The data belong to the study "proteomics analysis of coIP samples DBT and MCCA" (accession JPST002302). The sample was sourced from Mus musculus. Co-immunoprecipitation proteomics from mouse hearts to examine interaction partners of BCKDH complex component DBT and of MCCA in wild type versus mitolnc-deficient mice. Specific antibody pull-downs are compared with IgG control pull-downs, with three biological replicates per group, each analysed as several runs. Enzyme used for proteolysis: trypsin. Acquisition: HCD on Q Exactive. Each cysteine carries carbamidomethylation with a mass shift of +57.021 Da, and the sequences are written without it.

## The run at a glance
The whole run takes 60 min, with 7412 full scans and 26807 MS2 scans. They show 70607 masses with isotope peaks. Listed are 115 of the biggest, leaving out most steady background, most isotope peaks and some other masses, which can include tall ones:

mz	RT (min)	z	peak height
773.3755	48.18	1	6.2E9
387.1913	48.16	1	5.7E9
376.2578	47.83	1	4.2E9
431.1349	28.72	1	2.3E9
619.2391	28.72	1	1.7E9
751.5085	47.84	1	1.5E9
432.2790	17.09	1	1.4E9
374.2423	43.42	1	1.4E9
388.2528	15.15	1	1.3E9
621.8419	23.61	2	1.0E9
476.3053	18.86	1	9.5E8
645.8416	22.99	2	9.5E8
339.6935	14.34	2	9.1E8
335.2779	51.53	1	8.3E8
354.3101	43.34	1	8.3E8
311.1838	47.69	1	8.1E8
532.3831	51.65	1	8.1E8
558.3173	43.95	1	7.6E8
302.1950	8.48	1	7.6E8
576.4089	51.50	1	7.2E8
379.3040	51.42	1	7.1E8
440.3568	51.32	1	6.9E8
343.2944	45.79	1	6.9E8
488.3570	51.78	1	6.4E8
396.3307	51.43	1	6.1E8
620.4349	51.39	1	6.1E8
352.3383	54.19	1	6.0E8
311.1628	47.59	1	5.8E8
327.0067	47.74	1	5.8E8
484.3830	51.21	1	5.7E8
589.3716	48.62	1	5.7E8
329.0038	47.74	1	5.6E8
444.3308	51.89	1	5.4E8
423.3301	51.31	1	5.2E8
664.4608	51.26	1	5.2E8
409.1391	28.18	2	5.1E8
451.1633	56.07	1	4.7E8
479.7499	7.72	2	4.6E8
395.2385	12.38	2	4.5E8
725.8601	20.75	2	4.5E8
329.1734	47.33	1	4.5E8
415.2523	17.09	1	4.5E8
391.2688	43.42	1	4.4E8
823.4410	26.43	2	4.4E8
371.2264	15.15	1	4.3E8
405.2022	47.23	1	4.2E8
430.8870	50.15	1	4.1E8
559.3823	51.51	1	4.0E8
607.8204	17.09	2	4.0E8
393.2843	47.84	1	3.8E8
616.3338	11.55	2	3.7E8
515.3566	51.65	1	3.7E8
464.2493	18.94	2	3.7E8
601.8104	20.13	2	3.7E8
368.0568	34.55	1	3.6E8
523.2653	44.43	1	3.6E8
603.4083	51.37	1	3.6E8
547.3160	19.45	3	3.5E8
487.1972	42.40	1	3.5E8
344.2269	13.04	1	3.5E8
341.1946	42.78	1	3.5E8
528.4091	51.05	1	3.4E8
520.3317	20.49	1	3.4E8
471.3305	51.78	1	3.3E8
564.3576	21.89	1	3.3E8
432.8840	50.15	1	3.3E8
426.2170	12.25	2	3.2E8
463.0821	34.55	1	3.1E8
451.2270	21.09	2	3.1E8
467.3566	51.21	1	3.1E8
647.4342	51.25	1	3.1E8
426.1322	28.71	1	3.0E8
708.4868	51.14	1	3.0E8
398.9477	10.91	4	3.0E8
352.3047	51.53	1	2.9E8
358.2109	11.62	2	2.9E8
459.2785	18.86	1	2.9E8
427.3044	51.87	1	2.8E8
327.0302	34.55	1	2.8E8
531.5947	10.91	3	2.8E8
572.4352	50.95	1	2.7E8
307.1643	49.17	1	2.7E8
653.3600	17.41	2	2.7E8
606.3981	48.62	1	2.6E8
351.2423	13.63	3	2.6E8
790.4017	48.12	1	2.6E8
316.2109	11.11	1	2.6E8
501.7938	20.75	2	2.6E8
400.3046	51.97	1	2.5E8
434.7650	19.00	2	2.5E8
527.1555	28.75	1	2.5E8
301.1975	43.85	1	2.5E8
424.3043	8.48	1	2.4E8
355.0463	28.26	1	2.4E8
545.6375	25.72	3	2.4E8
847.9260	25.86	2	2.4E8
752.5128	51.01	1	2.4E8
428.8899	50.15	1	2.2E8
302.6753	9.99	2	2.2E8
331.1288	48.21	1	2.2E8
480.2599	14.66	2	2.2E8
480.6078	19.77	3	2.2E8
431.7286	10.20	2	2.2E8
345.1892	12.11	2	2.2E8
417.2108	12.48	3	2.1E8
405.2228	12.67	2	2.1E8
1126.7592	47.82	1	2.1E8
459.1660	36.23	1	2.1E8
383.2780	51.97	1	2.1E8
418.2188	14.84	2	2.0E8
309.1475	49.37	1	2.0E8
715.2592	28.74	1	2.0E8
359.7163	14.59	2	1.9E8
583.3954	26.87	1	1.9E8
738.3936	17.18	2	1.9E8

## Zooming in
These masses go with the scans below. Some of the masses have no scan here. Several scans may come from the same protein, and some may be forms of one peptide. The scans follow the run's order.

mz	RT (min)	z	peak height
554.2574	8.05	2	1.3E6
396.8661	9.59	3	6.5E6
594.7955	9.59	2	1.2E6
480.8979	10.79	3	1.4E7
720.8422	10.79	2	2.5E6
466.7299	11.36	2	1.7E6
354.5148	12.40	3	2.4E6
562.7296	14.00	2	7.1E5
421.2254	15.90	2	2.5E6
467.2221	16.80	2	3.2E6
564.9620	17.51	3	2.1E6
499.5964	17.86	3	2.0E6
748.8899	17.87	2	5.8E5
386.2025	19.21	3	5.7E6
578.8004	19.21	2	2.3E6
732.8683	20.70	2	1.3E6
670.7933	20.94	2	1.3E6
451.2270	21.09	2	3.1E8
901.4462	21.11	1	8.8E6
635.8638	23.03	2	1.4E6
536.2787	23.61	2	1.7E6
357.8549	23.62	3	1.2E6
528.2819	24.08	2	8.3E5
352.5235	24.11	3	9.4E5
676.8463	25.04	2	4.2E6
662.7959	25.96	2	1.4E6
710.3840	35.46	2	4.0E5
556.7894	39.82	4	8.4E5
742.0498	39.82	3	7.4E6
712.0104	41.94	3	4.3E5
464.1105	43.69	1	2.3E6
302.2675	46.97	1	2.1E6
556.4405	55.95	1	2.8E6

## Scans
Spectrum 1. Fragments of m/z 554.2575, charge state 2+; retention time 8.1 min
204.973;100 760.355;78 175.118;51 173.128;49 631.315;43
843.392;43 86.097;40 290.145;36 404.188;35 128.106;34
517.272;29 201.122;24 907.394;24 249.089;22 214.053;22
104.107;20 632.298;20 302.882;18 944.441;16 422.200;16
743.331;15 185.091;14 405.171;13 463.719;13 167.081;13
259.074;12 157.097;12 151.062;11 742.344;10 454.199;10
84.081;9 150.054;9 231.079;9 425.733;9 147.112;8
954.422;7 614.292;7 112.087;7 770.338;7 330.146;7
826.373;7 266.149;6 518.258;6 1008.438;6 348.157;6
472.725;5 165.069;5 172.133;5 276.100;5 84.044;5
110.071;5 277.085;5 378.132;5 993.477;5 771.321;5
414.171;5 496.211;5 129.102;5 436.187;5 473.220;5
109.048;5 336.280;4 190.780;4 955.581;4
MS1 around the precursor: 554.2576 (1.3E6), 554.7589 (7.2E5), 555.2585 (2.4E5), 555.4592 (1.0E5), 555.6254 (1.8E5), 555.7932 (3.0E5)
Interpretation: VTM[Oxidation]QNLN[Deamidated]DR
Reliability: 0.50
Other contenders: VTM[Oxidation]Q[Deamidated]NLNDR 0.25; VTM[Oxidation]QN[Deamidated]LNDR 0.25
What each peak is (top candidate):
175.118,y1
290.145,y2
405.171,y3
518.258,y4
632.298,y5
760.355,y6
907.394,y7
454.199,y7++
1008.438,y8
201.122,b2
348.157,b3
614.292,y5-H2O
742.344,y6-H2O
743.331,y6-NH3
843.392,y7-CH4SO
422.200,y7-CH4SO++
944.441,y8-CH4SO
496.211,y8-NH3++
330.146,b3-H2O
173.128,a2
84.044,immonium Q-NH3
86.097,immonium L/I
112.087,immonium R-NH3

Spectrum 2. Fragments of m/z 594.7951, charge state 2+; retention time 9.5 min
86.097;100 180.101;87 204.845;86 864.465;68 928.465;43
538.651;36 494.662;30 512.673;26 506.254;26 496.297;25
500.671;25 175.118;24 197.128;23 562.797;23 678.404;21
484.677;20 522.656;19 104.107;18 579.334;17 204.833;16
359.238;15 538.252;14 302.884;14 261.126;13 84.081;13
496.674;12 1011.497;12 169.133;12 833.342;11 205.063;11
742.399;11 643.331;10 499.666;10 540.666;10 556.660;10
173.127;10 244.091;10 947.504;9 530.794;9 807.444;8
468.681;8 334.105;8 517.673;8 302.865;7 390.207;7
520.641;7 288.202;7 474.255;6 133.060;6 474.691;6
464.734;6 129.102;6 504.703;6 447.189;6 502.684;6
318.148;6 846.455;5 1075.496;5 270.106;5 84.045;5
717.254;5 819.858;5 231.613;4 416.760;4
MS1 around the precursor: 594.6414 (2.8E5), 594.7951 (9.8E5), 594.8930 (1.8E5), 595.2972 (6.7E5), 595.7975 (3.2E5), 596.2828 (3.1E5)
Interpretation: IM[Oxidation]GEVM[Oxidation]HALR
Reliability: 0.99
What each peak is:
175.118,y1
288.202,y2
359.238,y3
496.297,y4
643.331,y5
742.399,y6
928.465,y8
464.734,y8++
1075.496,y9
538.252,y9++
261.126,b2
318.148,b3
447.189,b4
579.334,y5-CH4SO
678.404,y6-CH4SO
807.444,y7-CH4SO
864.465,y8-CH4SO
1011.497,y9-CH4SO
506.254,y9-CH4SO++
197.128,b2-CH4SO
562.797,p-CH4SO++
334.105,int. M[Oxidation]GE
84.045,immonium E-H2O
86.097,immonium L/I

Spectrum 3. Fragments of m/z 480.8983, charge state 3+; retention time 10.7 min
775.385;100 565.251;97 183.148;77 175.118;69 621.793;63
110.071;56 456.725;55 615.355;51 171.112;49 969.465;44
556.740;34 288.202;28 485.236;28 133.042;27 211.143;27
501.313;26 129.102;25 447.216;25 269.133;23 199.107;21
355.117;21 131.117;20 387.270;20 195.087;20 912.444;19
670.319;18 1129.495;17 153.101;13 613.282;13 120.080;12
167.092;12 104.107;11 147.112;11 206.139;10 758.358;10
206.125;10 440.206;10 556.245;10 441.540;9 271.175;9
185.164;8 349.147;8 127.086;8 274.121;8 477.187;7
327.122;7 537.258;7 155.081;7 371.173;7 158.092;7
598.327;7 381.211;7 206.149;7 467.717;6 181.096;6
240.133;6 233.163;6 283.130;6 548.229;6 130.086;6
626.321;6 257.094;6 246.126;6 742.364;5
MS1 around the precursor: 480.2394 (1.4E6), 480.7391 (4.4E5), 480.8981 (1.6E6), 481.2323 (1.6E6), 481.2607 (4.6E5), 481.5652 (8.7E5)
Interpretation: TPLCGHCNNVIR
Reliability: 0.99
What each peak is:
175.118,y1
288.202,y2
387.270,y3
501.313,y4
615.355,y5
775.385,y6
912.444,y7
456.725,y7++
969.465,y8
485.236,y8++
1129.495,y9
565.251,y9++
621.793,y10++
670.319,y11++
447.216,y11+++
199.107,b2
158.092,y1-NH3
271.175,y2-NH3
598.327,y5-NH3
758.358,y6-NH3
556.740,y9-NH3++
613.282,y10-NH3++
181.096,b2-H2O
171.112,a2
167.092,int. GH-CO
183.148,int. PL-CO
195.087,int. GH
211.143,int. PL
246.126,int. LC-CO
274.121,int. LC
355.117,int. CGH
371.173,int. PLC
110.071,immonium H
133.042,immonium C(cam)

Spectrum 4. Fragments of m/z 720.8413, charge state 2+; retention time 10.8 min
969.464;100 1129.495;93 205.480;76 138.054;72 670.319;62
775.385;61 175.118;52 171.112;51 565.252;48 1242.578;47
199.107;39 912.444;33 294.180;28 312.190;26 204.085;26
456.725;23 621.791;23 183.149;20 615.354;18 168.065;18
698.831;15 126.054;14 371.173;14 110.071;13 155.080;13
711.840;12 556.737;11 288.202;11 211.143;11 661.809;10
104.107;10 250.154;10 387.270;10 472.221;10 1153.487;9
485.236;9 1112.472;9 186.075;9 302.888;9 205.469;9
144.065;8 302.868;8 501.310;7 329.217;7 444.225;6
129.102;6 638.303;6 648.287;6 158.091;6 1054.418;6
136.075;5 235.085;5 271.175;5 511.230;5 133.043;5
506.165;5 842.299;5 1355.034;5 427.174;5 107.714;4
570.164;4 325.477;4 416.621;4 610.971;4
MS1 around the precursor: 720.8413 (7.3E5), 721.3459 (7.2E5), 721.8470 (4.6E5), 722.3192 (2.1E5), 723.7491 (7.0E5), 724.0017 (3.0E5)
The same neutral mass as scan 3, at another charge and at about the same time. Recurring here: that scan's y7, y7++, y8, y8++, y9, y9++, y10++ and y11++.
Interpretation: TPLCGHCNNVIR
Reliability: 0.99
What each peak is:
175.118,y1
288.202,y2
387.270,y3
501.310,y4
615.354,y5
775.385,y6
912.444,y7
456.725,y7++
969.464,y8
485.236,y8++
1129.495,y9
565.252,y9++
1242.578,y10
621.791,y10++
670.319,y11++
199.107,b2
312.190,b3
472.221,b4
1054.418,b9
1153.487,b10
158.091,y1-NH3
271.175,y2-NH3
1112.472,y9-NH3
556.737,y9-NH3++
661.809,y11-NH3++
294.180,b3-H2O
511.230,b5-H2O
648.287,b6-H2O
171.112,a2
444.225,a4
711.840,p-H2O++
183.149,int. PL-CO
211.143,int. PL
371.173,int. PLC
110.071,immonium H
133.043,immonium C(cam)

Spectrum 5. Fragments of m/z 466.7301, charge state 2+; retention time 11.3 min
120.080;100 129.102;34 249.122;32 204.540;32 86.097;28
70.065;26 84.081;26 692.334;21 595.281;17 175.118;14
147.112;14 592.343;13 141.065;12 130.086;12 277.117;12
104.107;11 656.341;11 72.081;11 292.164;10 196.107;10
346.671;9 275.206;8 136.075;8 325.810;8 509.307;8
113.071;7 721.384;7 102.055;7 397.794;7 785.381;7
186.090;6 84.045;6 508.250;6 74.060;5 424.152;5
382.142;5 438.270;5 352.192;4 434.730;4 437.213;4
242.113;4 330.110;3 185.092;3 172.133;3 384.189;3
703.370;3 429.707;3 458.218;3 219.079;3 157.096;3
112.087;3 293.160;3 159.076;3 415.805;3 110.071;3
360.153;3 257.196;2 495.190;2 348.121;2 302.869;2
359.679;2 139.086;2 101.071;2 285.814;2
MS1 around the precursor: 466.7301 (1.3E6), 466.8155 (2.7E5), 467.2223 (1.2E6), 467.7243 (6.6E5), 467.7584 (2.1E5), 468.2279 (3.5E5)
Interpretation: FEM[Oxidation]AYKK
Reliability: 0.99
What each peak is:
147.112,y1
275.206,y2
438.270,y3
509.307,y4
656.341,y5
785.381,y6
277.117,b2
424.152,b3
495.190,b4
129.102,y1-H2O
130.086,y1-NH3
257.196,y2-H2O
592.343,y5-CH4SO
721.384,y6-CH4SO
384.189,y6-H2O++
360.153,b3-CH4SO
249.122,a2
434.730,p-CH4SO++
458.218,p-NH3++
330.110,int. EM[Oxidation]A-H2O
348.121,int. EM[Oxidation]A
382.142,int. M[Oxidation]AY
84.045,immonium E-H2O
84.081,immonium K-NH3
102.055,immonium E
120.080,immonium F
136.075,immonium Y

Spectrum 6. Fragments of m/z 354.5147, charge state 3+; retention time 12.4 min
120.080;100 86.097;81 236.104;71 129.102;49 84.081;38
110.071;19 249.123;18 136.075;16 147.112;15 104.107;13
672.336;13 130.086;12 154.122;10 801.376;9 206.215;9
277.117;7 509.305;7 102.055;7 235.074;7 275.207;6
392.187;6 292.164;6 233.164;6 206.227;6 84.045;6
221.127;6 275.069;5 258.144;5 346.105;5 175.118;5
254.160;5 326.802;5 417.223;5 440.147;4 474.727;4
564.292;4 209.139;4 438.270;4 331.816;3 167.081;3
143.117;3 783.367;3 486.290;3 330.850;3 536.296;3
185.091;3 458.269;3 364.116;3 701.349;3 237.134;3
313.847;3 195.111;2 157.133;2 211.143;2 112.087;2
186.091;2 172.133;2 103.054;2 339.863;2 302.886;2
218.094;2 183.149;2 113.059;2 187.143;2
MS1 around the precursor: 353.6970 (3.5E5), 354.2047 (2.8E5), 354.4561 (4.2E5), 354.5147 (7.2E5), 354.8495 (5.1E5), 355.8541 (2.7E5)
Compared with scan 5, this peptide measures about 129.08 Da heavier. Recurring here: that scan's y1, y2, y3 and y4.
Interpretation: LFEM[Dioxidation]AYKK
Reliability: 0.75
What each peak is:
147.112,y1
275.207,y2
438.270,y3
509.305,y4
672.336,y5
801.376,y6
474.727,y7++
129.102,y1-H2O
130.086,y1-NH3
783.367,y6-H2O
392.187,y6-H2O++
233.164,a2
235.074,int. M[Dioxidation]A
249.123,int. FE-CO
277.117,int. FE
292.164,int. YK
346.105,int. EM[Dioxidation]A-H2O
364.116,int. EM[Dioxidation]A
440.147,int. FEM[Dioxidation]
84.045,immonium E-H2O
84.081,immonium K-NH3
86.097,immonium L/I
102.055,immonium E
120.080,immonium F
136.075,immonium Y

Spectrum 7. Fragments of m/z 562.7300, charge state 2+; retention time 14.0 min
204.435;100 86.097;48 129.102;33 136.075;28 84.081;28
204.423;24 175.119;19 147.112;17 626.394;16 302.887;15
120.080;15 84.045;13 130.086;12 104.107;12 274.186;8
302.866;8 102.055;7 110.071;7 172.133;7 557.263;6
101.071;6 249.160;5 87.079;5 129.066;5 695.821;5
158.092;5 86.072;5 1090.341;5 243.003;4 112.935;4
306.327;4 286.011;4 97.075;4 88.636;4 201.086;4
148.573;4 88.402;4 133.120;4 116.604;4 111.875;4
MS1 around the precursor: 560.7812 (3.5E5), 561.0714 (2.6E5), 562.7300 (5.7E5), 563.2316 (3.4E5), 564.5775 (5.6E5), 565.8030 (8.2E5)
Interpretation: no confident match

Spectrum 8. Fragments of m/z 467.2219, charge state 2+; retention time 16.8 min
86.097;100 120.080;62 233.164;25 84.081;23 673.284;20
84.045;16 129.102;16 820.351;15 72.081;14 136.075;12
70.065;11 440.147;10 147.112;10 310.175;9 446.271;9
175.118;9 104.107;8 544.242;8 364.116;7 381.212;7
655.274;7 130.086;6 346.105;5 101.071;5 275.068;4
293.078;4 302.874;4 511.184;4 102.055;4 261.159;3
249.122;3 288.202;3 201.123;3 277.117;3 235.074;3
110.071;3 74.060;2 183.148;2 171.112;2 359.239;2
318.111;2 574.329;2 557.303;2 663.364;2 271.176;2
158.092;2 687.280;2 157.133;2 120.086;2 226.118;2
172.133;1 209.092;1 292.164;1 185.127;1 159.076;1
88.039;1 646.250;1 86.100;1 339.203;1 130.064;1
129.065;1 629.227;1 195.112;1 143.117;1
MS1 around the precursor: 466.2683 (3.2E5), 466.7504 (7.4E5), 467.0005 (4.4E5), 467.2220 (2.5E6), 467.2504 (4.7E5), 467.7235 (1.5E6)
Interpretation: LFEM[Dioxidation]AYK
Reliability: 0.90
What each peak is:
147.112,y1
310.175,y2
381.212,y3
544.242,y4
673.284,y5
820.351,y6
261.159,b2
129.102,y1-H2O
130.086,y1-NH3
292.164,y2-H2O
655.274,y5-H2O
233.164,a2
235.074,int. M[Dioxidation]A
249.122,int. FE-CO
275.068,int. EM[Dioxidation]-H2O
277.117,int. FE
293.078,int. EM[Dioxidation]
346.105,int. EM[Dioxidation]A-H2O
364.116,int. EM[Dioxidation]A
440.147,int. FEM[Dioxidation]
511.184,int. FEM[Dioxidation]A
84.045,immonium E-H2O
84.081,immonium K-NH3
86.097,immonium L/I
102.055,immonium E
120.080,immonium F
136.075,immonium Y

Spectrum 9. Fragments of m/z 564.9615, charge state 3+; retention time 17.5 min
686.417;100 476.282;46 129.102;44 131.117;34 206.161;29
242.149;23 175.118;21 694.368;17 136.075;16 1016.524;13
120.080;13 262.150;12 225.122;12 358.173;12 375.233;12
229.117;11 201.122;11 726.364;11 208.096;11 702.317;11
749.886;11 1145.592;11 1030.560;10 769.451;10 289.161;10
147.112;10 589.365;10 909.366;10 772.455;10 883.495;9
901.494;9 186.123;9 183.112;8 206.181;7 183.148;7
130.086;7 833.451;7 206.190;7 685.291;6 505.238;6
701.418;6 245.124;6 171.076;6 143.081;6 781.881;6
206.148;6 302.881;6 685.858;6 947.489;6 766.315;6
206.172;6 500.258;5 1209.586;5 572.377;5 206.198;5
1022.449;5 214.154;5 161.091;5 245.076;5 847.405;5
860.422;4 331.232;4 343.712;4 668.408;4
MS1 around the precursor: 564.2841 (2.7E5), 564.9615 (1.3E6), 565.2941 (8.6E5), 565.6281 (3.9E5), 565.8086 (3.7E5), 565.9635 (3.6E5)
Interpretation: LQGGKDFNM[Oxidation]PLTISR
Reliability: 0.99
What each peak is:
175.118,y1
262.150,y2
375.233,y3
476.282,y4
589.365,y5
686.417,y6
343.712,y6++
833.451,y7
947.489,y8
1209.586,y10
726.364,y13++
242.149,b2
860.422,b8
245.124,y2-NH3
668.408,y6-H2O
769.451,y7-CH4SO
883.495,y8-CH4SO
1030.560,y9-CH4SO
1145.592,y10-CH4SO
694.368,y13-CH4SO++
781.881,y14-NH3++
225.122,b2-NH3
214.154,a2
183.112,int. IS-H2O
186.123,int. GK
201.122,int. IS
358.173,int. GGKD
505.238,int. KDFN
120.080,immonium F

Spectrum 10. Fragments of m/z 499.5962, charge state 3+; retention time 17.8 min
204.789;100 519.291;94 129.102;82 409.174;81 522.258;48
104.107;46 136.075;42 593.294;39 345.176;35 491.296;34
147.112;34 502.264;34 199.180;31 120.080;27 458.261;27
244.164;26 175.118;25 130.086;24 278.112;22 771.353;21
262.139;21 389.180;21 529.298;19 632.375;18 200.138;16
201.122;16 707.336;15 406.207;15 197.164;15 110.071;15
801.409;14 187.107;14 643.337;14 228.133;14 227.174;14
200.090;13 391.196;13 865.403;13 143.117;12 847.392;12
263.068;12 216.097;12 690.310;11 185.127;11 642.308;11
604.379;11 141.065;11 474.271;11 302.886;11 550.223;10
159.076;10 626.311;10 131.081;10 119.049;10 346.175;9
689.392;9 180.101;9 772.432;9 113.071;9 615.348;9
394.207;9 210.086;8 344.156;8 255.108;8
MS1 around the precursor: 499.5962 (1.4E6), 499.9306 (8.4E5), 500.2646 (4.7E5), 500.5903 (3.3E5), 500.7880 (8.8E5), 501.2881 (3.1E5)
Interpretation: KYNILGTNAIM[Oxidation]DK
Reliability: 0.99
What each peak is:
147.112,y1
262.139,y2
409.174,y3
522.258,y4
593.294,y5
707.336,y6
865.403,y8
406.207,b3
519.291,b4
632.375,b5
689.392,b6
129.102,y1-H2O
130.086,y1-NH3
345.176,y3-CH4SO
458.261,y4-CH4SO
529.298,y5-CH4SO
643.337,y6-CH4SO
690.310,y6-NH3
801.409,y8-CH4SO
847.392,y8-H2O
389.180,b3-NH3
502.264,b4-NH3
615.348,b5-NH3
772.432,b7-H2O
491.296,a4
604.379,a5
344.156,int. GTNA
391.196,int. YNI
136.075,immonium Y

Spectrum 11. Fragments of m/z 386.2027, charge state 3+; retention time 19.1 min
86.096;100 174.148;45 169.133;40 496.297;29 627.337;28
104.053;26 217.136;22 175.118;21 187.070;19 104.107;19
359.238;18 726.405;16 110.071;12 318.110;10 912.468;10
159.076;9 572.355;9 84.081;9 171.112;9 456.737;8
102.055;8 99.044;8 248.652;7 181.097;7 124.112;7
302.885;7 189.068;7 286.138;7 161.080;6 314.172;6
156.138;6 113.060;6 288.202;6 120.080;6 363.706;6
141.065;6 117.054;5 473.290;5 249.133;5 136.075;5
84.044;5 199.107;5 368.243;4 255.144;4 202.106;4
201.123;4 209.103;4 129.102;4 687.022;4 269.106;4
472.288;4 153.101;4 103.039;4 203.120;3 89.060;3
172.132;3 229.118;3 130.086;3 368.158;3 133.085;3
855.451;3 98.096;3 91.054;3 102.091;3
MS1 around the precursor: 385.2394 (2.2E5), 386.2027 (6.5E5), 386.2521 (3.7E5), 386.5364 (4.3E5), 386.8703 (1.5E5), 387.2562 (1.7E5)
Compared with scan 2, the neutral mass is about 31.99 Da lighter. The peaks in common include scan 2's y1, y2, y3 and y4.
Interpretation: IMGEVMHALR
Reliability: 0.99
What each peak is:
175.118,y1
288.202,y2
359.238,y3
496.297,y4
248.652,y4++
627.337,y5
314.172,y5++
726.405,y6
363.706,y6++
855.451,y7
912.468,y8
456.737,y8++
217.136,a2
159.076,int. GE-CO
187.070,int. GE
189.068,int. MG
201.123,int. EV-CO
209.103,int. HA
229.118,int. EV
269.106,int. MH
286.138,int. GEV
318.110,int. MGE
84.044,immonium E-H2O
86.096,immonium L/I
102.055,immonium E
104.053,immonium M
110.071,immonium H

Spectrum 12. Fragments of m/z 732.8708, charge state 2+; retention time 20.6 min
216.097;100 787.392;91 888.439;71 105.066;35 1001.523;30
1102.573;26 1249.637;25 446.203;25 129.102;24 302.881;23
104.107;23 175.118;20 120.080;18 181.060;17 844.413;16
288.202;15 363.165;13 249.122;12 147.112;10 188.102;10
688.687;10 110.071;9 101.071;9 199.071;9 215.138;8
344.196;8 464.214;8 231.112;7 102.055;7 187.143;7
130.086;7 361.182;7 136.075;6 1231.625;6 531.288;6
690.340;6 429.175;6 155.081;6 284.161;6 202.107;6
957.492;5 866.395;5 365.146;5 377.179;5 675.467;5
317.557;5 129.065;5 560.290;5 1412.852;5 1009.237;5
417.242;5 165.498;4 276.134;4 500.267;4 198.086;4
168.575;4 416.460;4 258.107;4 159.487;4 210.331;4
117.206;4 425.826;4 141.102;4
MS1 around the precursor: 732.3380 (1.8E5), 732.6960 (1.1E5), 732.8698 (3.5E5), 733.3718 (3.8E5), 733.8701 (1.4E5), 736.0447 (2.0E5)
Interpretation: SQFTITPGSEQ[Deamidated]IR
Reliability: 0.98
What each peak is:
175.118,y1
288.202,y2
417.242,y3
690.340,y6
787.392,y7
888.439,y8
1001.523,y9
1102.573,y10
1249.637,y11
216.097,b2
363.165,b3
464.214,b4
1231.625,y11-H2O
198.086,b2-H2O
199.071,b2-NH3
446.203,b4-H2O
188.102,a2
155.081,int. PG
187.143,int. TI-CO
215.138,int. TI
231.112,int. FT-H2O
249.122,int. FT
276.134,int. QF
377.179,int. QFT
101.071,immonium Q
102.055,immonium E
120.080,immonium F

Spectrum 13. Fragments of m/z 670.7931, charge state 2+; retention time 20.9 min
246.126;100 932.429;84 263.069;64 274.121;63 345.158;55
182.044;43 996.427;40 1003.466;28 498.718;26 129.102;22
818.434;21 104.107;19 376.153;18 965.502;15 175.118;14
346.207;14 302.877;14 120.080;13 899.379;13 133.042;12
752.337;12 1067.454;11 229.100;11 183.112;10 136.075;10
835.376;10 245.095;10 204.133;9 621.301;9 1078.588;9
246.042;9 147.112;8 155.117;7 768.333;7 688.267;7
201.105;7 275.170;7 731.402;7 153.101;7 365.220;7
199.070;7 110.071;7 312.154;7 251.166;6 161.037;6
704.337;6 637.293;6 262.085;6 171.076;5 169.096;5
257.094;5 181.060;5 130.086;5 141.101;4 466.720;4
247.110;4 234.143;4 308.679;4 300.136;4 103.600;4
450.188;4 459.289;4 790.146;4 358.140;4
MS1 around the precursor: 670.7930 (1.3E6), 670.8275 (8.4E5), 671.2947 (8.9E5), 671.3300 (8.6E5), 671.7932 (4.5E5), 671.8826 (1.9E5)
Interpretation: CLAPMM[Oxidation]SEVMR
Reliability: 0.50
Other contenders: CLAPM[Oxidation]MSEVMR 0.30; CLAPMMSEVM[Oxidation]R 0.20
What each peak is (top candidate):
175.118,y1
621.301,y5
768.333,y6
899.379,y7
450.188,y7++
996.427,y8
498.718,y8++
1067.454,y9
274.121,b2
345.158,b3
704.337,y6-CH4SO
376.153,y6-NH3++
835.376,y7-CH4SO
932.429,y8-CH4SO
466.720,y8-CH4SO++
1003.466,y9-CH4SO
133.042,a1
246.126,a2
300.136,int. APM

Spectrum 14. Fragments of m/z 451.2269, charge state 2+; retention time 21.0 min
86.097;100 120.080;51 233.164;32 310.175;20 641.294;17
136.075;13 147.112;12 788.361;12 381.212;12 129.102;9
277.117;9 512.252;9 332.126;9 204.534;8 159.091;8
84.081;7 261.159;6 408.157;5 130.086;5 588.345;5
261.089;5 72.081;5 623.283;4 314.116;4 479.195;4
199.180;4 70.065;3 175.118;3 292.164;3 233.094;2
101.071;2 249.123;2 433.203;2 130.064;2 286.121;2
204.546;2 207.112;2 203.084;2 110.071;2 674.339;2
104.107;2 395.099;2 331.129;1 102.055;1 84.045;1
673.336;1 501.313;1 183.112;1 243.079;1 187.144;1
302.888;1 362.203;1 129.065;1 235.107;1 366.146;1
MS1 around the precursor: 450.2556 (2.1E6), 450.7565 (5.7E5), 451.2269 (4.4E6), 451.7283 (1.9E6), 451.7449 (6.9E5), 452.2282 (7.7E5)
Compared with scan 8, this peptide measures about 31.99 Da lighter. The peaks in common include scan 8's b2, y1, y2 and y3. Moved by the same mass: that scan's y4 to 512.252, y5 to 641.294, y6 to 788.361.
Interpretation: LFEMAYK
Reliability: 0.99
What each peak is:
147.112,y1
310.175,y2
381.212,y3
512.252,y4
641.294,y5
788.361,y6
261.159,b2
129.102,y1-H2O
130.086,y1-NH3
292.164,y2-H2O
623.283,y5-H2O
233.164,a2
362.203,a3
203.084,int. MA
207.112,int. AY-CO
233.094,int. EM-CO
235.107,int. AY
243.079,int. EM-H2O
249.123,int. FE-CO
261.089,int. EM
277.117,int. FE
314.116,int. EMA-H2O
332.126,int. EMA
366.146,int. MAY
408.157,int. FEM
479.195,int. FEMA
84.045,immonium E-H2O
84.081,immonium K-NH3
86.097,immonium L/I
102.055,immonium E
120.080,immonium F
136.075,immonium Y

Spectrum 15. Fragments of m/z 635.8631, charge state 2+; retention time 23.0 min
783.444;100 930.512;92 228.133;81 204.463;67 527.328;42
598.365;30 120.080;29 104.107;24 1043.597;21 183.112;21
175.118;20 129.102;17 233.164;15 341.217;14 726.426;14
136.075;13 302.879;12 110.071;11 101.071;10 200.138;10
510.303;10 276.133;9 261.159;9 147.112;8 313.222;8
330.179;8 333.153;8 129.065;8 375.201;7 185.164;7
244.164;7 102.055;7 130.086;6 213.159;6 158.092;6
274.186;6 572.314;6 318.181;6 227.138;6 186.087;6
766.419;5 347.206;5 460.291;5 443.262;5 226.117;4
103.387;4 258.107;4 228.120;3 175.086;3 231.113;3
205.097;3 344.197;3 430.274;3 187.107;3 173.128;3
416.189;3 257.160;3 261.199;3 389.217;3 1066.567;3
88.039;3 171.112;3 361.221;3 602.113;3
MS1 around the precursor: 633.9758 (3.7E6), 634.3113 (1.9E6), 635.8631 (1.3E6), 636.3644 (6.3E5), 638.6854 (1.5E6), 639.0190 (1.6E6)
Interpretation: GAVLFGQAPGVVR
Reliability: 0.99
What each peak is:
175.118,y1
274.186,y2
430.274,y4
527.328,y5
598.365,y6
726.426,y7
783.444,y8
930.512,y9
1043.597,y10
129.065,b2
228.133,b3
341.217,b4
158.092,y1-NH3
257.160,y2-NH3
510.303,y5-NH3
766.419,y8-NH3
101.071,a2
200.138,a3
313.222,a4
171.112,int. AV
185.164,int. VL-CO
186.087,int. GQ
205.097,int. FG
213.159,int. VL
226.117,int. APG
233.164,int. LF-CO
261.159,int. LF
318.181,int. LFG
333.153,int. FGQ
120.080,immonium F

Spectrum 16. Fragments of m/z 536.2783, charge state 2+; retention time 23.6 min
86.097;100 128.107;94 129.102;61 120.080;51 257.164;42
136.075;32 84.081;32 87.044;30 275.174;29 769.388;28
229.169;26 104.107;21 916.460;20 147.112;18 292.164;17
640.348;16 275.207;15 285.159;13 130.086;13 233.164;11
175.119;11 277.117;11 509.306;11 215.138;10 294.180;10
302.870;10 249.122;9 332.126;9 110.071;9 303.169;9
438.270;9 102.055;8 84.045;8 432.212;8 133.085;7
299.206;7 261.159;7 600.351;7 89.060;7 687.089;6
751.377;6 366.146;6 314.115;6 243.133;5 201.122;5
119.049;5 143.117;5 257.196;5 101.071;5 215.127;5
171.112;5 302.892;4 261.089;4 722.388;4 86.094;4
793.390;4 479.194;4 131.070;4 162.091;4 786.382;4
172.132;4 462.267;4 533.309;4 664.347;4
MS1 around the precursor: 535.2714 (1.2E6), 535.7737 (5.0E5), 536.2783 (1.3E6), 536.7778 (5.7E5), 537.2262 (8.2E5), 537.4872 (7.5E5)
Against scan 5, the neutral mass is about 139.10 Da heavier. Shared peaks include scan 5's y1, y2, y3 and y4.
Interpretation: [Acetyl]-LFEMAYKK
Reliability: 0.85
What each peak is:
147.112,y1
275.207,y2
438.270,y3
509.306,y4
640.348,y5
769.388,y6
916.460,y7
303.169,b2
432.212,b3
129.102,y1-H2O
130.086,y1-NH3
257.196,y2-H2O
751.377,y6-H2O
285.159,b2-H2O
128.107,a1
275.174,a2
249.122,int. FE-CO
261.089,int. EM
277.117,int. FE
292.164,int. YK
314.115,int. EMA-H2O
332.126,int. EMA
366.146,int. MAY
479.194,int. FEMA
84.045,immonium E-H2O
84.081,immonium K-NH3
86.097,immonium L/I
102.055,immonium E
120.080,immonium F
136.075,immonium Y

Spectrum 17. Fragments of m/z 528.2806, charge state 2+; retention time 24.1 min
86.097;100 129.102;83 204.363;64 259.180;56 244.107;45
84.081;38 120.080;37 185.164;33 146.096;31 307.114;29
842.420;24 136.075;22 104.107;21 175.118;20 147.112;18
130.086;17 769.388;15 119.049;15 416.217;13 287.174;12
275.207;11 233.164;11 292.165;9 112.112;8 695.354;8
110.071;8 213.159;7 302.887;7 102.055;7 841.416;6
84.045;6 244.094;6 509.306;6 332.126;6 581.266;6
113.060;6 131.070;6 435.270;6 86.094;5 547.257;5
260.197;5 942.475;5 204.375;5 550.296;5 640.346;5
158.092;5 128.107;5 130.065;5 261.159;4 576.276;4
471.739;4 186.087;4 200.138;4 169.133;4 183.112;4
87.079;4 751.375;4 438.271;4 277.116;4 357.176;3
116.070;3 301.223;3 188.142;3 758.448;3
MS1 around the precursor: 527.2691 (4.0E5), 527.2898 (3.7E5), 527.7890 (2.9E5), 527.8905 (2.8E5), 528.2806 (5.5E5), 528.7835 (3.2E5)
Interpretation: no reliable match

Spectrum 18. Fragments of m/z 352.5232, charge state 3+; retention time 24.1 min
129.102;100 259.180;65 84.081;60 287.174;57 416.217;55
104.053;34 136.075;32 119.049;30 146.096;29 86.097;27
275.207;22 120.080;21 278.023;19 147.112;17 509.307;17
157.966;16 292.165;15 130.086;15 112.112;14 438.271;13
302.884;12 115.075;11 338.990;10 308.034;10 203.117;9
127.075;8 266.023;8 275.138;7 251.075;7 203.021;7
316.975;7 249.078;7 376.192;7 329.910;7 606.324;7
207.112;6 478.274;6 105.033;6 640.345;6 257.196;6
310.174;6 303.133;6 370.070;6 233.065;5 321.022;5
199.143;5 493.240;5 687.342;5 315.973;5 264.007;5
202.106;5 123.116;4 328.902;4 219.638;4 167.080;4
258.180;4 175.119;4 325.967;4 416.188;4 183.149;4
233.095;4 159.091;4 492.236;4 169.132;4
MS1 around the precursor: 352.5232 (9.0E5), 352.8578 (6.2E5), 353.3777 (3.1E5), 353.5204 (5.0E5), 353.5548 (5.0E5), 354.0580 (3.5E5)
Against scan 16, the neutral mass is about 15.99 Da lighter. Shared peaks include scan 16's y1, y2, y3, y4 and y5. Shifted by that mass: that scan's b2 to 287.174, b3 to 416.217.
Interpretation: [Delta:H(2)C(2)]-LFEMAYKK
Reliability: 0.90
What each peak is:
147.112,y1
275.207,y2
438.271,y3
219.638,y3++
509.307,y4
640.345,y5
287.174,b2
416.217,b3
129.102,y1-H2O
130.086,y1-NH3
257.196,y2-H2O
258.180,y2-NH3
376.192,y6-H2O++
112.112,a1
259.180,a2
292.165,int. YK
84.081,immonium K-NH3
86.097,immonium L/I
104.053,immonium M
120.080,immonium F
136.075,immonium Y

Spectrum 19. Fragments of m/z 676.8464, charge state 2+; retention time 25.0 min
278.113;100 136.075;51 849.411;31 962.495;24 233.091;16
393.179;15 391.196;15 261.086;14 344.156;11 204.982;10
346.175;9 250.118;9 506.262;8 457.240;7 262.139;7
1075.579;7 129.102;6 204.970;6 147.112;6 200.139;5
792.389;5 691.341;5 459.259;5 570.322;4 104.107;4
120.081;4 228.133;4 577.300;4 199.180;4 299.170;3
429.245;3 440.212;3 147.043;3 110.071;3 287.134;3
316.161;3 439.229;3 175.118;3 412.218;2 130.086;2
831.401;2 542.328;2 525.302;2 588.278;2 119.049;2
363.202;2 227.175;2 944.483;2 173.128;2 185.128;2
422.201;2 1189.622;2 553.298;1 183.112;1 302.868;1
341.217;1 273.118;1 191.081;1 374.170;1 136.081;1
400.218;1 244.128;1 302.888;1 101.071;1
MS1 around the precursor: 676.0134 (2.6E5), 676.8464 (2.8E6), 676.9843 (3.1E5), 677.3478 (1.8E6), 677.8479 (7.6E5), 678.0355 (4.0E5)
Interpretation: YNILGTNAIMDK
Reliability: 0.99
What each peak is:
147.112,y1
262.139,y2
393.179,y3
506.262,y4
577.300,y5
691.341,y6
346.175,y6++
792.389,y7
849.411,y8
962.495,y9
1075.579,y10
1189.622,y11
278.113,b2
391.196,b3
129.102,y1-H2O
130.086,y1-NH3
244.128,y2-H2O
831.401,y8-H2O
944.483,y9-H2O
261.086,b2-NH3
374.170,b3-NH3
250.118,a2
363.202,a3
185.128,int. AI
199.180,int. IL-CO
200.139,int. NI-CO
227.175,int. IL
228.133,int. NI
273.118,int. GTN
287.134,int. TNA
299.170,int. NAI
341.217,int. NIL
344.156,int. GTNA
400.218,int. TNAI
136.075,immonium Y

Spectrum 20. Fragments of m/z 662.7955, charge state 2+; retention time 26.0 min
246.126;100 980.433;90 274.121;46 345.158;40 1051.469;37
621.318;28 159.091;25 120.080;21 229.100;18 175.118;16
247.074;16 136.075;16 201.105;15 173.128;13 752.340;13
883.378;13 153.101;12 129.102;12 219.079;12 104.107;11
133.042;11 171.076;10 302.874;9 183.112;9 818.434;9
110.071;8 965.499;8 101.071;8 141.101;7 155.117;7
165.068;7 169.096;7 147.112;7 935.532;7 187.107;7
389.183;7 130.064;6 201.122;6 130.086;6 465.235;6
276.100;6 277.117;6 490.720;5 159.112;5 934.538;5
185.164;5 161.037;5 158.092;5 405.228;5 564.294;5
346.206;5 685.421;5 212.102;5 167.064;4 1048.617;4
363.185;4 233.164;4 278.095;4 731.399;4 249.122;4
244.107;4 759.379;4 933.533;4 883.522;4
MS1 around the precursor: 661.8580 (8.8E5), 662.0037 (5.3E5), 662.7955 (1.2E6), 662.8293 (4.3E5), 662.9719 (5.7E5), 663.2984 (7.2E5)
Interpretation: CLAPMMSEVMR
Reliability: 0.99
What each peak is:
175.118,y1
405.228,y3
752.340,y6
883.378,y7
980.433,y8
490.720,y8++
1051.469,y9
274.121,b2
345.158,b3
158.092,y1-NH3
133.042,a1
246.126,a2
141.101,int. AP-CO
169.096,int. AP
201.105,int. PM-CO
219.079,int. MS
229.100,int. PM

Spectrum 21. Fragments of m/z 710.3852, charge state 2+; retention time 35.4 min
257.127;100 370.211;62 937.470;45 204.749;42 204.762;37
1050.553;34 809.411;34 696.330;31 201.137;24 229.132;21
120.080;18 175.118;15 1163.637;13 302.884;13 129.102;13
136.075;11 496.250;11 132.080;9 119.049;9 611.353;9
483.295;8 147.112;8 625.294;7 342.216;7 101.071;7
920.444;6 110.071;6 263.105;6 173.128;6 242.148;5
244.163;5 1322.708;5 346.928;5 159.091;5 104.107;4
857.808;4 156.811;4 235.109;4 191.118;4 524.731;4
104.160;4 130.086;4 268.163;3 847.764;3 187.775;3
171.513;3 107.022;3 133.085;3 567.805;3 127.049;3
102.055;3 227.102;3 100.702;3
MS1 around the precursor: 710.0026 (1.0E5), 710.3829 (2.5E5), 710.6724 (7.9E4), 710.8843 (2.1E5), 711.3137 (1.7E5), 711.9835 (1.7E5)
Interpretation: QGLAIQIMPSFSK
Reliability: 0.65
Other contenders: QGALIQIMPSFSK 0.20
What each peak is (top candidate):
147.112,y1
696.330,y6
809.411,y7
937.470,y8
1050.553,y9
370.211,b4
483.295,b5
611.353,b6
129.102,y1-H2O
130.086,y1-NH3
920.444,y8-NH3
101.071,a1
242.148,int. GLA
120.080,immonium F

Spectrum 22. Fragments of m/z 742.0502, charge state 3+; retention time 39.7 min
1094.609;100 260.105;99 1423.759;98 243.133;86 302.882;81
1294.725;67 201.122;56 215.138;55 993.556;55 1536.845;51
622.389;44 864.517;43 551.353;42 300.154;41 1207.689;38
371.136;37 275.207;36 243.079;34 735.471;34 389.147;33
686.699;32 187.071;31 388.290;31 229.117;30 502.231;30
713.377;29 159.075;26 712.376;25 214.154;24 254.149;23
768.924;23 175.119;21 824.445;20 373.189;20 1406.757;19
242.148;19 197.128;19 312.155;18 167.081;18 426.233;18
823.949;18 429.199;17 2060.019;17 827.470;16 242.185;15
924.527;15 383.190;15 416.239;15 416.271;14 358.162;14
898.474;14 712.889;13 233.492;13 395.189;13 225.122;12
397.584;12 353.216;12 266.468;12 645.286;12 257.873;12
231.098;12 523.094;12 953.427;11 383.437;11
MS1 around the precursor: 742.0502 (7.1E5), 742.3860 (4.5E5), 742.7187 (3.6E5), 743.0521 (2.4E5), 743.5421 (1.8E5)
Interpretation: ADLEMQIESLTEELAYLKK
Reliability: 0.99
What each peak is:
275.207,y2
388.290,y3
551.353,y4
622.389,y5
735.471,y6
864.517,y7
993.556,y8
1094.609,y9
1207.689,y10
1294.725,y11
1423.759,y12
1536.845,y13
768.924,y13++
898.474,y15++
187.071,b2
300.154,b3
429.199,b4
823.949,y14-H2O++
824.445,y14-NH3++
2060.019,b18-H2O
159.075,a2
197.128,int. LT-H2O
201.122,int. SL
214.154,int. QI-CO
215.138,int. LT
225.122,int. LE-H2O
229.117,int. DL
231.098,int. TE
242.148,int. QI
242.185,int. LK
243.133,int. LE
260.105,int. MQ
358.162,int. DLE
371.136,int. EMQ-H2O
373.189,int. MQI
389.147,int. EMQ
502.231,int. LEMQ

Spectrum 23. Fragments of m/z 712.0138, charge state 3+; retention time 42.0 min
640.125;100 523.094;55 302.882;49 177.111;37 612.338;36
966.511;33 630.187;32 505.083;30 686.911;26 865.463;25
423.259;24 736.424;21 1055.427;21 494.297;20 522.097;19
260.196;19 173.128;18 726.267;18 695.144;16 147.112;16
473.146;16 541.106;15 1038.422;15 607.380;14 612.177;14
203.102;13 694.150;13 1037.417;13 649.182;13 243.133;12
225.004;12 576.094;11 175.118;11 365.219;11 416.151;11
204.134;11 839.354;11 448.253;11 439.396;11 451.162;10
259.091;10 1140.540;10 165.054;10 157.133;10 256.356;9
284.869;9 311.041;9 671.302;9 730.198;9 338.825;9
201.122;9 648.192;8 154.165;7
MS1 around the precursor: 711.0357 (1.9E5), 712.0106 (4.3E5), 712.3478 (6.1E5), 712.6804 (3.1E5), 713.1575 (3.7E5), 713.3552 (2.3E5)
Interpretation: ADLEM[Oxidation]QIESLTEELAYLK plus a sodium ion in place of a proton (+21.982 Da), site not determined
Reliability: 0.90
What each peak is:
147.112,y1
260.196,y2
423.259,y3
494.297,y4
607.380,y5
736.424,y6
865.463,y7
966.511,y8
726.267,b6
839.354,b7
1055.427,b9
1037.417,b9-H2O
1038.422,b9-H2O M+1

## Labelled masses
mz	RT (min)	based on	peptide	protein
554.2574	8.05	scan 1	VTM[Oxidation]QNLN[Deamidated]DR (site uncertain)	KRT10 of Homo sapiens (or a close relative), a contaminant
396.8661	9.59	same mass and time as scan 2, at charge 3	IM[Oxidation]GEVM[Oxidation]HALR	Ldb3
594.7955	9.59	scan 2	IM[Oxidation]GEVM[Oxidation]HALR	Ldb3
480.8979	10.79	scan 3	TPLCGHCNNVIR	Ldb3
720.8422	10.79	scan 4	TPLCGHCNNVIR	Ldb3
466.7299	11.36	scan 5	FEM[Oxidation]AYKK	Hspa9
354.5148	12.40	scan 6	LFEM[Dioxidation]AYKK (uncertain)	Hspa9, if the peptide is right
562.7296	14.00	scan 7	unknown	-
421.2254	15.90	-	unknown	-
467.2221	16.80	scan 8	LFEM[Dioxidation]AYK	Hspa9
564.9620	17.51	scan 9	LQGGKDFNM[Oxidation]PLTISR	Ldb3
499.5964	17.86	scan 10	KYNILGTNAIM[Oxidation]DK	Hnrnpul1
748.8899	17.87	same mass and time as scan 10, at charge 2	KYNILGTNAIM[Oxidation]DK	Hnrnpul1
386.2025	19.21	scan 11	IMGEVMHALR	Ldb3
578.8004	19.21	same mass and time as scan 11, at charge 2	IMGEVMHALR	Ldb3
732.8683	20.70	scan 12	SQFTITPGSEQ[Deamidated]IR	Aco2
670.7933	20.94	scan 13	CLAPMM[Oxidation]SEVMR (site uncertain)	Hadha
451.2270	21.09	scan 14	LFEMAYK	Hspa9
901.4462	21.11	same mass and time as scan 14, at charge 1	LFEMAYK	Hspa9
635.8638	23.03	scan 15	GAVLFGQAPGVVR	Hspa12b
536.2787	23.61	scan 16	[Acetyl]-LFEMAYKK	Hspa9
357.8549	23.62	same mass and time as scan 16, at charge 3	[Acetyl]-LFEMAYKK	Hspa9
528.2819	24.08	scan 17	unknown	-
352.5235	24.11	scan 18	[Delta:H(2)C(2)]-LFEMAYKK	Hspa9
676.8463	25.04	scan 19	YNILGTNAIMDK	Hnrnpul1
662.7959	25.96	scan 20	CLAPMMSEVMR	Hadha
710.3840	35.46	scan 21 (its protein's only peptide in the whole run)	QGLAIQIMPSFSK (uncertain)	Fancg, if the peptide is right (rests on one peptide)
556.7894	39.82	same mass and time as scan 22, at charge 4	ADLEMQIESLTEELAYLKK	KRT10 of Homo sapiens (or a close relative), a contaminant
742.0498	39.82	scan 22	ADLEMQIESLTEELAYLKK	KRT10 of Homo sapiens (or a close relative), a contaminant
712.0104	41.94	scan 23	ADLEM[Oxidation]QIESLTEELAYLK and a sodium ion in place of a proton (+21.982 Da), position not fixed by the fragments	KRT10 of Homo sapiens (or a close relative), a contaminant
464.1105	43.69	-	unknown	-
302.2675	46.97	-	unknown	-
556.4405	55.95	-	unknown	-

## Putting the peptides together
- Scans 1, 22 and 23: 3 peptides of Keratin, type I cytoskeletal 10 (KRT10, P13645, Homo sapiens), a common contaminant. These scans cover residues 148-156 and 267-285 of its 584 residues. 1 of the peptides could also come from a close relative.
- Scans 2, 3, 4, 9 and 11: 3 peptides of LIM domain-binding protein 3 (Ldb3, Q9JKS4). These scans cover residues 17-31, 544-555 and 613-622 of its 723 residues.
- Scans 5, 8, 14, 16 and 18: 3 peptides of Stress-70 protein, mitochondrial (Hspa9, P38647). These scans cover residues 647-654 of its 679 residues. Scan 6 may belong here too.
- Scans 10 and 19: 2 peptides of Heterogeneous nuclear ribonucleoprotein U-like protein 1 (Hnrnpul1, Q8VDM6). These scans cover residues 450-462 of its 859 residues.